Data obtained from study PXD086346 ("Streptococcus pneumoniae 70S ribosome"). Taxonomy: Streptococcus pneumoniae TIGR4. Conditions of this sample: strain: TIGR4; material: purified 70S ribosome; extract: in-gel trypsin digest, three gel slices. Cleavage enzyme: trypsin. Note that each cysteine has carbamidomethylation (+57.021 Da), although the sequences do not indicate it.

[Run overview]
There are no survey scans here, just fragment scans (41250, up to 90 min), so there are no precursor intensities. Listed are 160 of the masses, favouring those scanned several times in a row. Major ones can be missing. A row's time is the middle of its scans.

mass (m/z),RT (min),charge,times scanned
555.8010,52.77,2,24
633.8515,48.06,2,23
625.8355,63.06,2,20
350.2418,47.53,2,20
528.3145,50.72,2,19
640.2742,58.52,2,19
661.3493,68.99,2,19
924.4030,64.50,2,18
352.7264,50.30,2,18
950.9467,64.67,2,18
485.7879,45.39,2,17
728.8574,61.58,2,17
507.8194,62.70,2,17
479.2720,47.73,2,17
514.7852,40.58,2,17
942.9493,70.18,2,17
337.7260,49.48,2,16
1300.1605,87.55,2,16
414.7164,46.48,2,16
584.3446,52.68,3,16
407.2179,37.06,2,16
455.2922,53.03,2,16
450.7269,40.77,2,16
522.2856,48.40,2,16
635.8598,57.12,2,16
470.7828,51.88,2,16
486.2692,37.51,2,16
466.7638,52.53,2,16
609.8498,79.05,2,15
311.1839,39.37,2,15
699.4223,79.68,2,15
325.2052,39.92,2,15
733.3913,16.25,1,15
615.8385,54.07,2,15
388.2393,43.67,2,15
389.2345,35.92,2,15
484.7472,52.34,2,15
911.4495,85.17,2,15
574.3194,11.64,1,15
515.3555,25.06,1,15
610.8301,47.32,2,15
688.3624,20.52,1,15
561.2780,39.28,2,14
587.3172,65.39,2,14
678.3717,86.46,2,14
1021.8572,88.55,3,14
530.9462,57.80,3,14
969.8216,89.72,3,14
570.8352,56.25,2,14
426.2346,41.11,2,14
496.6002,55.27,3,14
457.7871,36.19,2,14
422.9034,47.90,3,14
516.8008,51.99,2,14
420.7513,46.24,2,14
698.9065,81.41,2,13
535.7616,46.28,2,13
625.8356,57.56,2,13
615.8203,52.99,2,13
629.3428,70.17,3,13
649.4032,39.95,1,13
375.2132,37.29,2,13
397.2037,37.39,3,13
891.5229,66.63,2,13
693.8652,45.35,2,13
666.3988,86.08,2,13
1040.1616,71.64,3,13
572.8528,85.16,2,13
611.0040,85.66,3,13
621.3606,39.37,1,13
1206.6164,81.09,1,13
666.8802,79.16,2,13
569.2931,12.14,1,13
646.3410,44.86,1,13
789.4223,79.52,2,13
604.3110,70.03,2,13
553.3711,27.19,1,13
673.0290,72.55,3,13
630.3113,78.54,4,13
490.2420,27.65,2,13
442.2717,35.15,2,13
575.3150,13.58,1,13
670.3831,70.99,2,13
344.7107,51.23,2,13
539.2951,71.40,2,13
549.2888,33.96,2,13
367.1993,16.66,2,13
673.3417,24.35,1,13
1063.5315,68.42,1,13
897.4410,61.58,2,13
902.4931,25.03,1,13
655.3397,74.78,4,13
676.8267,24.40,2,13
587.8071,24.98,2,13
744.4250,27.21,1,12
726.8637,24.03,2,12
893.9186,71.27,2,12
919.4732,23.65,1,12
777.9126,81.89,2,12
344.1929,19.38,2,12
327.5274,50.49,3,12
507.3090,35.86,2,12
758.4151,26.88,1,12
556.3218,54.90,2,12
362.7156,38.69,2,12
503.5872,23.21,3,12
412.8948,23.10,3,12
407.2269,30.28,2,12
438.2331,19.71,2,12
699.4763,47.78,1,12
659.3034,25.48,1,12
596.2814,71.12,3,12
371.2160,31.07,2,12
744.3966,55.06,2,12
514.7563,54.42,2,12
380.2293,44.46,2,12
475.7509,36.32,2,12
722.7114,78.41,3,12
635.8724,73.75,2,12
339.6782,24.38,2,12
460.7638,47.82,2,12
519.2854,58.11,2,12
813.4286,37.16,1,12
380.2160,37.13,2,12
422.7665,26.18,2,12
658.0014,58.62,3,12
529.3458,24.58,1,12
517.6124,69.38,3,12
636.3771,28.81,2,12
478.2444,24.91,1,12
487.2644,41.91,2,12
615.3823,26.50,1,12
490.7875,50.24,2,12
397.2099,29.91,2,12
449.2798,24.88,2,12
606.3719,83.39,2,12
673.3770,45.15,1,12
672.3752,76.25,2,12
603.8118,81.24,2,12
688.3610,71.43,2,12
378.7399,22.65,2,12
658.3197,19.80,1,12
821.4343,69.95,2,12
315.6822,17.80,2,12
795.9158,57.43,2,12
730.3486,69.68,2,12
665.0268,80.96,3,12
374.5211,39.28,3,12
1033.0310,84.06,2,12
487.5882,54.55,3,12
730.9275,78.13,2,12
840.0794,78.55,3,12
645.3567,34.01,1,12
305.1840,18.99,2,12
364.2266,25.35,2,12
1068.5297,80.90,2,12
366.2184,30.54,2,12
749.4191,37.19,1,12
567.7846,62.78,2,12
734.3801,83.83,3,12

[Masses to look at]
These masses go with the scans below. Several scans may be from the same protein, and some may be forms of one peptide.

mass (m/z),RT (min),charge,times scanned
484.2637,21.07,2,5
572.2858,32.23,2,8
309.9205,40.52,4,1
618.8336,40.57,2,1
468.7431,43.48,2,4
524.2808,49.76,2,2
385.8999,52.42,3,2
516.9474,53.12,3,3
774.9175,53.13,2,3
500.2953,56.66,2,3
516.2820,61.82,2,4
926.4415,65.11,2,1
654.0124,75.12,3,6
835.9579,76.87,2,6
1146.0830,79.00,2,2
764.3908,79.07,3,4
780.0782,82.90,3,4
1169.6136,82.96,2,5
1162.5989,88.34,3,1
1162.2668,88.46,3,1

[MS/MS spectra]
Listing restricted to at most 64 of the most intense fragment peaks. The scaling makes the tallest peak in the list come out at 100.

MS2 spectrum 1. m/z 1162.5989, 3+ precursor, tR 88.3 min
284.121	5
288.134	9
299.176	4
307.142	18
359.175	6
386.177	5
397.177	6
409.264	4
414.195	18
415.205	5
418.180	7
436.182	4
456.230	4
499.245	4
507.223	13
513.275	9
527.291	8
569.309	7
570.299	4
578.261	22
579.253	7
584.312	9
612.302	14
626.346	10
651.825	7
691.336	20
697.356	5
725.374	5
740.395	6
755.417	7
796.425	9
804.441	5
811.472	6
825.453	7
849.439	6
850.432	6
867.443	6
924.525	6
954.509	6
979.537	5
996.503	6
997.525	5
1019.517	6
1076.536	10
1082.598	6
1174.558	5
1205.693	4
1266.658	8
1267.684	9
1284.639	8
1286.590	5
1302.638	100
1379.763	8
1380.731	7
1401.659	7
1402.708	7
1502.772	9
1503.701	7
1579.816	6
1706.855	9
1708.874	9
Assigned peaks: 307.142 -> y2 +CK | 436.182 -> y3 +E | 507.223 -> y4 +A | 578.261 -> y5 +A | 691.336 -> y6 +L | 804.441 -> y7 +I | 1019.517 -> y9 +TN | 1076.536 -> y10 +G | 1302.638 -> y12 +PE | 651.825 -> y12^2 | 1502.772 -> y14 +TV | 1706.855 -> y16 +GF | 299.176 -> b3 +LNA | 414.195 -> b4 +D | 527.291 -> b5 +I | 626.346 -> b6 +V | 811.472 -> b8 +GK | 1379.763 -> b13 | 1579.816 -> b15 +AE | 418.180 -> y3-H2O | 1284.639 -> y12-H2O | 397.177 -> b4-NH3 | 288.134 -> internal TW | 569.309 -> internal PATWI | 612.302 -> internal PEGTNI
Peptide: LNADIVGKPATWIAEQAGFTVPEGTNILAAECK picked at isotope +1
Est. probability: 98%

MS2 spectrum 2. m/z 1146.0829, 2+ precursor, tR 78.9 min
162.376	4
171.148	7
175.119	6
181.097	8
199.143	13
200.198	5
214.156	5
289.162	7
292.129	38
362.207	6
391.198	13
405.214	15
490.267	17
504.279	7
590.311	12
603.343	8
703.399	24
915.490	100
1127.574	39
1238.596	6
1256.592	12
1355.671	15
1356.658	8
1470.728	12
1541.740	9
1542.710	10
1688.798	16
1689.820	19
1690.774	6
Assigned peaks: 175.119 -> y1 +R | 289.162 -> y2 +N | 703.399 -> y6 | 915.490 -> y8 +PD | 1127.574 -> y10 +PD | 1256.592 -> y11 +E | 1355.671 -> y12 +V | 1470.728 -> y13 +D | 1541.740 -> y14 +A | 1688.798 -> y15 +F | 199.143 -> b2 +VV | 362.207 -> b3 +Y | 490.267 -> b4 +Q | 603.343 -> b5 +I | 1238.596 -> y11-H2O | 171.148 -> a2 | 292.129 -> internal YQ | 391.198 -> internal VYQ | 405.214 -> internal YQI | 504.279 -> internal VYQI
Peptide: VVYQIFADVEPDPDITTVNR
Est. probability: 99%

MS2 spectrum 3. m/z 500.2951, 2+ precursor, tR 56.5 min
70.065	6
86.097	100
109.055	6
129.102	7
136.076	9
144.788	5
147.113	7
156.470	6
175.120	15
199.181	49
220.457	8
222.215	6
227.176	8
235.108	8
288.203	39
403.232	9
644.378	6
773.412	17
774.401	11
Assigned peaks: 175.120 -> y1 +R | 288.203 -> y2 +L | 403.232 -> y3 +D | 644.378 -> y5 +QL | 773.412 -> y6 +E | 227.176 -> b2 +II | 199.181 -> a2 | 86.097 -> imm. L/I
Peptide: IIEQLDLR
Est. probability: 99%

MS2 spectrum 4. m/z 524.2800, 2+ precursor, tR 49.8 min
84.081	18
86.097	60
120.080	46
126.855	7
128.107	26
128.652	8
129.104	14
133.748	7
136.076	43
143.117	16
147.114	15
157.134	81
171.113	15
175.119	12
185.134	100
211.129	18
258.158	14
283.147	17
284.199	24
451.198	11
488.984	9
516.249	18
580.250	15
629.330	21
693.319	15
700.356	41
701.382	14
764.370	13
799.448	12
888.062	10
Assigned peaks: 175.119 -> y1 +R | 451.198 -> y3 +EM(ox) | 580.250 -> y4 +E | 693.319 -> y5 +L | 764.370 -> y6 +A | 284.199 -> b3 +ALV | 258.158 -> y2-CH4SO | 629.330 -> y5-CH4SO | 157.134 -> a2 | 86.097 -> imm. L/I
Peptide: ALVALEEM(ox)R
Est. probability: 99%

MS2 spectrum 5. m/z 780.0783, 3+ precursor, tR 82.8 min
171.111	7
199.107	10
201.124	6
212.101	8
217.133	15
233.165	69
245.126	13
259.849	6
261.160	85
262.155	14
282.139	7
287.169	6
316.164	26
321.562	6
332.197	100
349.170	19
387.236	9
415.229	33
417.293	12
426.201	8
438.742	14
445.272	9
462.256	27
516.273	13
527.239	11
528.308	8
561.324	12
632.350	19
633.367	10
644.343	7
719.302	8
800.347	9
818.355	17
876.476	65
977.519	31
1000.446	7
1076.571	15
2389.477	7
Assigned peaks: 349.170 -> y3 +SDK | 462.256 -> y4 +I | 561.324 -> y5 +V | 632.350 -> y6 +A | 876.476 -> y8 +PF | 438.742 -> y8^2 | 977.519 -> y9 +T | 1076.571 -> y10 +V | 261.160 -> b2 +FI | 332.197 -> b3 +A | 445.272 -> b4 +I | 233.165 -> a2 | 171.111 -> internal AV | 199.107 -> internal PT | 201.124 -> internal VT | 217.133 -> internal PF-CO | 245.126 -> internal PF | 316.164 -> internal PFA | 415.229 -> internal PFAV
Peptide: FIAIPTTSGTGSEVTPFAVISDK
Est. probability: 90%

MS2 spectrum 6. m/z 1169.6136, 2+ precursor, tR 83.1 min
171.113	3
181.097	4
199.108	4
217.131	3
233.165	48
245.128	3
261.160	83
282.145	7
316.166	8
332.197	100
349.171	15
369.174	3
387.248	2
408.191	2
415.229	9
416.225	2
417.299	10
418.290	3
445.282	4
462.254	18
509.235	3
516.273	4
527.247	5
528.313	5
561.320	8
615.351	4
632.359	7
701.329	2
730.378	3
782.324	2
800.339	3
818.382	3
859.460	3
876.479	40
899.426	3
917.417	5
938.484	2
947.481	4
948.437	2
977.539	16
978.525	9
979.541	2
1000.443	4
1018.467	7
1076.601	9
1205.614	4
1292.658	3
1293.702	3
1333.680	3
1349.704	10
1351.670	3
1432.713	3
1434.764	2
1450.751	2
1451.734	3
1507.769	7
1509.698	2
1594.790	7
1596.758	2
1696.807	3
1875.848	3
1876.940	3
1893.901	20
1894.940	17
Same neutral mass as scan 5, in a different charge state and at about the same time. The peaks in common include scan 5's b3, b4, y3, y4, y5, y6, y8 and y9.
Assigned peaks: 349.171 -> y3 +SDK | 462.254 -> y4 +I | 561.320 -> y5 +V | 632.359 -> y6 +A | 876.479 -> y8 +PF | 977.539 -> y9 +T | 1076.601 -> y10 +V | 1292.658 -> y12 +SE | 1349.704 -> y13 +G | 1450.751 -> y14 +T | 1507.769 -> y15 +G | 1594.790 -> y16 +S | 947.481 -> y19^2 +PTT | 261.160 -> b2 +FI | 332.197 -> b3 +A | 445.282 -> b4 +I | 1876.940 -> b19 | 859.460 -> y8-NH3 | 1432.713 -> y14-H2O | 938.484 -> y19-H2O^2 | 233.165 -> a2 | 171.113 -> internal AV | 181.097 -> internal PT-H2O | 199.108 -> internal PT | 217.131 -> internal PF-CO | 245.128 -> internal PF | 316.166 -> internal PFA | 615.351 -> internal PFAVIS
Peptide: FIAIPTTSGTGSEVTPFAVISDK
Est. probability: 99%

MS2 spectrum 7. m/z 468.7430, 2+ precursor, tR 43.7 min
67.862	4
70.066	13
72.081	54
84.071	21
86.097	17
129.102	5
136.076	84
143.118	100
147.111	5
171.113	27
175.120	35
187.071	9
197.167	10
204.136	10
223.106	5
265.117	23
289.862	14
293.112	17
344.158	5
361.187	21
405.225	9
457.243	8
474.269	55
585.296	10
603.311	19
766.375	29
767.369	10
Assigned peaks: 175.120 -> y1 +R | 361.187 -> y3 +GE | 474.269 -> y4 +L | 603.311 -> y5 +E | 766.375 -> y6 +Y | 171.113 -> b2 +AV | 344.158 -> y3-NH3 | 457.243 -> y4-NH3 | 585.296 -> y5-H2O | 143.118 -> a2 | 187.071 -> internal GE | 265.117 -> internal YE-CO | 293.112 -> internal YE | 72.081 -> imm. V | 86.097 -> imm. L/I | 136.076 -> imm. Y
Peptide: AVYELGER
Est. probability: 99%

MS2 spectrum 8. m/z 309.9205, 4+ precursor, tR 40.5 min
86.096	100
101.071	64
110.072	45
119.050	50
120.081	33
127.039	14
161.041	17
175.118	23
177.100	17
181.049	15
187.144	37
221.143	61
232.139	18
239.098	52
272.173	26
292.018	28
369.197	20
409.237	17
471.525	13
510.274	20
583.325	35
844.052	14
Assigned peaks: 175.118 -> y1 +R | 232.139 -> y2 +G | 369.197 -> y3 +H | 583.325 -> y5 +TI | 86.096 -> imm. L/I | 101.071 -> imm. Q | 110.072 -> imm. H | 120.081 -> imm. F
Peptide: IGAQFHTIHGR
Est. probability: 90%

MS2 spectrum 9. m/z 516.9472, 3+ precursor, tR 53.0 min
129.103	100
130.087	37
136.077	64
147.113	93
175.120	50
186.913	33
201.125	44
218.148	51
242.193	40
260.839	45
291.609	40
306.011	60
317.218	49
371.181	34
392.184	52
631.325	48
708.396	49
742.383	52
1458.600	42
Assigned peaks: 147.113 -> y1 +K | 218.148 -> y2 +A | 317.218 -> y3 +V | 708.396 -> y6 +DYI | 742.383 -> b6 | 129.103 -> y1-H2O | 130.087 -> y1-NH3 | 201.125 -> y2-NH3 | 392.184 -> internal DYI | 136.077 -> imm. Y
Peptide: KLDQEQVDYIVAK
Est. probability: 90%

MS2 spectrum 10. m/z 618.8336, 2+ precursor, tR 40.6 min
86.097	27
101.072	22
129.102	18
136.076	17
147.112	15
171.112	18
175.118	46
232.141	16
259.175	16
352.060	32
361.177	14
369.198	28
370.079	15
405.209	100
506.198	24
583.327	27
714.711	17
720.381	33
The same neutral mass as scan 8, in a different charge state and at about the same time. The peaks in common include that scan's y1, y2, y3 and y5.
Assigned peaks: 175.118 -> y1 +R | 232.141 -> y2 +G | 369.198 -> y3 +H | 583.327 -> y5 +TI | 720.381 -> y6 +H | 171.112 -> b2 +IG | 86.097 -> imm. L/I | 101.072 -> imm. Q
Peptide: IGAQFHTIHGR
Est. probability: 99%

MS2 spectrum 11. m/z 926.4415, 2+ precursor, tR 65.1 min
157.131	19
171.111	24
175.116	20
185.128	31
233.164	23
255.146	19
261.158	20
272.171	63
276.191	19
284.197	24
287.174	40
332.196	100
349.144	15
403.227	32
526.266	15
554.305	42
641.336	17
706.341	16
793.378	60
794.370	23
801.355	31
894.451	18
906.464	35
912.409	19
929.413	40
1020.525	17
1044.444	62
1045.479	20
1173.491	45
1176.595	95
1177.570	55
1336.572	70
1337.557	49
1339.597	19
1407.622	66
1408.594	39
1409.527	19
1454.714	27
Assigned peaks: 175.116 -> y1 +R | 272.171 -> y2 +P | 554.305 -> y5 +PAN | 641.336 -> y6 +S | 801.355 -> y7 +C | 929.413 -> y8 +Q | 1044.444 -> y9 +D | 1173.491 -> y10 +E | 1336.572 -> y11 +Y | 1407.622 -> y12 +A | 185.128 -> b2 +LA | 332.196 -> b3 +F | 255.146 -> y2-NH3 | 912.409 -> y8-NH3 | 157.131 -> a2 | 233.164 -> internal FL-CO | 261.158 -> internal FL
Peptide: LAFLAYEDQCSPANPR
Est. probability: 99%

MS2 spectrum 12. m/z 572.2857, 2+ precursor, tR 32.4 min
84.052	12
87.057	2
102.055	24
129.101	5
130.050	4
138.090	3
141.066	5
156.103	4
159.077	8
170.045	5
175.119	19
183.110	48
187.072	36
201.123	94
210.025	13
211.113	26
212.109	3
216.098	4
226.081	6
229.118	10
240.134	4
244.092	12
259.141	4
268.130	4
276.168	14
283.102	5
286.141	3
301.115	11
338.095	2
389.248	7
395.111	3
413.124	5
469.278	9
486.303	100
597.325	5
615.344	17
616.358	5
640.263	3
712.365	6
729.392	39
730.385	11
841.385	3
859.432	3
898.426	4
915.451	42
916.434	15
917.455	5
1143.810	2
Assigned peaks: 175.119 -> y1 +R | 276.168 -> y2 +T | 389.248 -> y3 +L | 486.303 -> y4 +P | 615.344 -> y5 +E | 729.392 -> y6 +N | 915.451 -> y8 +GE | 229.118 -> b2 +EV | 286.141 -> b3 +G | 259.141 -> y2-NH3 | 469.278 -> y4-NH3 | 597.325 -> y5-H2O | 712.365 -> y6-NH3 | 898.426 -> y8-NH3 | 268.130 -> b3-H2O | 640.263 -> b6-H2O | 102.055 -> a1 | 201.123 -> a2 | 159.077 -> internal GE-CO | 187.072 -> internal GE | 216.098 -> internal EN-CO | 226.081 -> internal EN-H2O | 244.092 -> internal EN | 283.102 -> internal GEN-H2O | 301.115 -> internal GEN | 87.057 -> imm. N
Peptide: EVGENEPLTR
Est. probability: 99%

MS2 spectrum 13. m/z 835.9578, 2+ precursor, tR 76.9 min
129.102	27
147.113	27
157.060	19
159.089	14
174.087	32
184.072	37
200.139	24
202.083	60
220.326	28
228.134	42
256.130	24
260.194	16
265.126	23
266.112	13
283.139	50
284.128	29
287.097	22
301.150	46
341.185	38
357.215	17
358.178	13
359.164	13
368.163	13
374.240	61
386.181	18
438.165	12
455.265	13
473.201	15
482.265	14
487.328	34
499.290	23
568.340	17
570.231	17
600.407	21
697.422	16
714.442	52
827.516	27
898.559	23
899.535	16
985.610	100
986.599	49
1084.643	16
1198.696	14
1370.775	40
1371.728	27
Assigned peaks: 147.113 -> y1 +K | 260.194 -> y2 +I | 374.240 -> y3 +N | 487.328 -> y4 +L | 600.407 -> y5 +L | 714.442 -> y6 +N | 898.559 -> y8 +AI | 985.610 -> y9 +S | 1198.696 -> y11 +NV | 1370.775 -> y13 +GD | 202.083 -> b2 +NS | 301.150 -> b3 +V | 358.178 -> b4 +G | 473.201 -> b5 +D | 129.102 -> y1-H2O | 357.215 -> y3-NH3 | 697.422 -> y6-NH3 | 184.072 -> b2-H2O | 283.139 -> b3-H2O | 284.128 -> b3-NH3 | 174.087 -> a2 | 200.139 -> internal IN-CO | 228.134 -> internal IN | 287.097 -> internal GDN | 455.265 -> internal NLLN
Peptide: NSVGDNVSAINLLNIK
Est. probability: 99%

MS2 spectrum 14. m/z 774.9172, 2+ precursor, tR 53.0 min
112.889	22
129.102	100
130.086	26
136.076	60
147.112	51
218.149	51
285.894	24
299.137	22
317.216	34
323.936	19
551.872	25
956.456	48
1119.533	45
The same neutral mass as scan 9, in a different charge state and at about the same time. Shared peaks include that scan's y1, y2 and y3.
Assigned peaks: 147.112 -> y1 +K | 218.149 -> y2 +A | 317.216 -> y3 +V | 956.456 -> b8 | 1119.533 -> b9 +Y | 129.102 -> y1-H2O | 130.086 -> y1-NH3 | 136.076 -> imm. Y
Peptide: KLDQEQVDYIVAK
Est. probability: 90%

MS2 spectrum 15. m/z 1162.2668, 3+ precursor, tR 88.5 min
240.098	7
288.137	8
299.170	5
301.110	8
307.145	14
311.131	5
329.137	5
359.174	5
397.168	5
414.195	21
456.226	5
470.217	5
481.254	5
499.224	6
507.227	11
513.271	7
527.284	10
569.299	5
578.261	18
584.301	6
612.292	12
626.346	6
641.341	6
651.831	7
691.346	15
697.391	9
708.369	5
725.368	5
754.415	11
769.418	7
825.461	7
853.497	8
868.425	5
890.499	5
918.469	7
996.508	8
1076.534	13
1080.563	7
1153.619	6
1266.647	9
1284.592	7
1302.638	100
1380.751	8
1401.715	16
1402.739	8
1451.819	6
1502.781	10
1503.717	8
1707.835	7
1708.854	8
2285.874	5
Assigned peaks: 307.145 -> y2 +CK | 507.227 -> y4 +AE | 578.261 -> y5 +A | 691.346 -> y6 +L | 918.469 -> y8 +NI | 1076.534 -> y10 +GT | 1302.638 -> y12 +PE | 651.831 -> y12^2 | 1401.715 -> y13 +V | 1502.781 -> y14 +T | 299.170 -> b3 +LNA | 414.195 -> b4 +D | 527.284 -> b5 +I | 626.346 -> b6 +V | 397.168 -> b4-NH3 | 890.499 -> b9-H2O | 288.137 -> internal TW | 359.174 -> internal ATW | 456.226 -> internal PATW
Peptide: LNADIVGKPATWIAEQAGFTVPEGTNILAAECK
Est. probability: 90%

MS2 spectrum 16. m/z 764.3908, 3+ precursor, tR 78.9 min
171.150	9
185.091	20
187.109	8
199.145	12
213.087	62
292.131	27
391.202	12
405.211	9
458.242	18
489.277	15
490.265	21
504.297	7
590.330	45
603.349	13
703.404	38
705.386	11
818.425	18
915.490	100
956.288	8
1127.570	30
The same neutral mass as scan 2, in a different charge state and at about the same time. Shared peaks include that scan's b2, b4, b5, y6, y8 and y10.
Assigned peaks: 489.277 -> y4 | 590.330 -> y5 +T | 703.404 -> y6 +I | 818.425 -> y7 +D | 915.490 -> y8 +P | 458.242 -> y8^2 | 1127.570 -> y10 +PD | 199.145 -> b2 +VV | 490.265 -> b4 +YQ | 603.349 -> b5 +I | 171.150 -> a2 | 185.091 -> internal PD-CO | 213.087 -> internal PD | 292.131 -> internal YQ | 405.211 -> internal YQI
Peptide: VVYQIFADVEPDPDITTVNR
Est. probability: 90%

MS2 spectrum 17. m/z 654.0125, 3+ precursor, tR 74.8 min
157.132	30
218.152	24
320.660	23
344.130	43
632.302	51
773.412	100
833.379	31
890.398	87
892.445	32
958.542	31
Assigned peaks: 218.152 -> y2 +AK | 632.302 -> y6 | 833.379 -> y9 +GGS | 890.398 -> y10 +G | 773.412 -> b7
Peptide: AFKPDTIIALGGGSPMDAAK
Est. probability: 90%

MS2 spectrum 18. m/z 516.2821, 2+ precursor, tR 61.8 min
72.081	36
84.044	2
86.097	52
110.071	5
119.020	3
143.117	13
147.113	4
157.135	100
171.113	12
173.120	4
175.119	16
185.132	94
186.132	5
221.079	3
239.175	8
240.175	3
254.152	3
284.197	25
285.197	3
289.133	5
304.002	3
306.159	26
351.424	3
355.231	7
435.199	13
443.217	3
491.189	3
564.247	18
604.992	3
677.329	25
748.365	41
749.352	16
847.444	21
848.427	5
Compared with scan 4, this peptide measures about 16.00 Da lighter. Shared peaks include scan 4's b3 and y1. Shifted by that mass: that scan's y3 to 435.199, y4 to 564.247, y5 to 677.329, y6 to 748.365.
Assigned peaks: 175.119 -> y1 +R | 306.159 -> y2 +M | 435.199 -> y3 +E | 564.247 -> y4 +E | 677.329 -> y5 +L | 748.365 -> y6 +A | 847.444 -> y7 +V | 185.132 -> b2 +AL | 284.197 -> b3 +V | 355.231 -> b4 +A | 289.133 -> y2-NH3 | 157.135 -> a2 | 143.117 -> internal VA-CO | 171.113 -> internal VA | 443.217 -> internal ALEE | 72.081 -> imm. V | 84.044 -> imm. E-H2O | 86.097 -> imm. L/I
Peptide: ALVALEEMR
Est. probability: 99%

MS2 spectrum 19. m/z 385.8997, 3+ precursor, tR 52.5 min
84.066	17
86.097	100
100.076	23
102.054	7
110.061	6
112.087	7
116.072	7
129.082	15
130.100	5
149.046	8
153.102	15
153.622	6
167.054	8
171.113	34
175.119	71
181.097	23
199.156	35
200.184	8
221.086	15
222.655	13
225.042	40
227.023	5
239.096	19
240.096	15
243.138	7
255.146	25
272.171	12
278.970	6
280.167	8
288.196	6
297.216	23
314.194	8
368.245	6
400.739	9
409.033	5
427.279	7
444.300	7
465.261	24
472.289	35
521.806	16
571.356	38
Assigned peaks: 175.119 -> y1 +R | 444.300 -> y3 +LR | 222.655 -> y3^2 | 280.167 -> y4^2 +D | 400.739 -> y6^2 +QL | 465.261 -> y7^2 +E | 521.806 -> y8^2 +I | 314.194 -> y2-NH3 | 427.279 -> y3-NH3 | 86.097 -> imm. L/I | 102.054 -> imm. E | 112.087 -> imm. R-NH3
Peptide: IIEQLDLRR
Est. probability: 99%

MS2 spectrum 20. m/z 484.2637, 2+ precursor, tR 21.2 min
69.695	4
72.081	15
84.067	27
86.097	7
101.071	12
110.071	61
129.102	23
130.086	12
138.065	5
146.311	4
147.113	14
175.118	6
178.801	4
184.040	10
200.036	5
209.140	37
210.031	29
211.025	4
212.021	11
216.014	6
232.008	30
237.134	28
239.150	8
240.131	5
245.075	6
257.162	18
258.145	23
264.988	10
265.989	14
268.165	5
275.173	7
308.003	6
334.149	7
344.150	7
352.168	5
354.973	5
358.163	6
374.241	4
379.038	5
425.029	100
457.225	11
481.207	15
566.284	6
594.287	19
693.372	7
Assigned peaks: 147.113 -> y1 +K | 275.173 -> y2 +Q | 374.241 -> y3 +V | 237.134 -> b2 +HV | 352.168 -> b3 +D | 481.207 -> b4 +E | 594.287 -> b5 +L | 129.102 -> y1-H2O | 130.086 -> y1-NH3 | 257.162 -> y2-H2O | 258.145 -> y2-NH3 | 334.149 -> b3-H2O | 209.140 -> a2 | 358.163 -> internal DEL | 72.081 -> imm. V | 86.097 -> imm. L/I | 101.071 -> imm. Q | 110.071 -> imm. H
Peptide: HVDELVQK
Est. probability: 99%

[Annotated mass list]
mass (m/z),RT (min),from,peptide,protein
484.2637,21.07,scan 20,HVDELVQK,adhE
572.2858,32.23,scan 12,EVGENEPLTR,adhE
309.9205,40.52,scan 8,IGAQFHTIHGR,adhE
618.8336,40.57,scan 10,IGAQFHTIHGR,adhE
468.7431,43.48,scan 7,AVYELGER,adhE
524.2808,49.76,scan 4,ALVALEEM(ox)R,adhE
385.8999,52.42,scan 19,IIEQLDLRR,adhE
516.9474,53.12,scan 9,KLDQEQVDYIVAK,adhE
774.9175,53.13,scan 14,KLDQEQVDYIVAK,adhE
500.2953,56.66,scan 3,IIEQLDLR,adhE
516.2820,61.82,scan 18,ALVALEEMR,adhE
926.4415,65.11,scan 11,LAFLAYEDQCSPANPR,adhE
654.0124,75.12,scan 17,AFKPDTIIALGGGSPMDAAK,adhE
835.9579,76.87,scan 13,NSVGDNVSAINLLNIK,adhE
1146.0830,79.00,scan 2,VVYQIFADVEPDPDITTVNR,adhE
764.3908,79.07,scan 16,VVYQIFADVEPDPDITTVNR,adhE
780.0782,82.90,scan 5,FIAIPTTSGTGSEVTPFAVISDK,adhE
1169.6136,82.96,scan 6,FIAIPTTSGTGSEVTPFAVISDK,adhE
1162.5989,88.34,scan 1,LNADIVGKPATWIAEQAGFTVPEGTNILAAECK picked at isotope +1,adhE
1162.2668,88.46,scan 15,LNADIVGKPATWIAEQAGFTVPEGTNILAAECK,adhE

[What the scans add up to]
- Scans 1, 2, 3, 4, 5, 6, 7, 8, 9, 10, 11, 12, 13, 14, 15, 16, 17, 18, 19 and 20: 14 peptides of Aldehyde-alcohol dehydrogenase (adhE, A0A0H2URT2). These scans cover residues 19-48, 312-354, 443-458, 512-520, 523-542, 549-568, 607-629, 742-752, 811-818 and 842-857 of its 883 residues.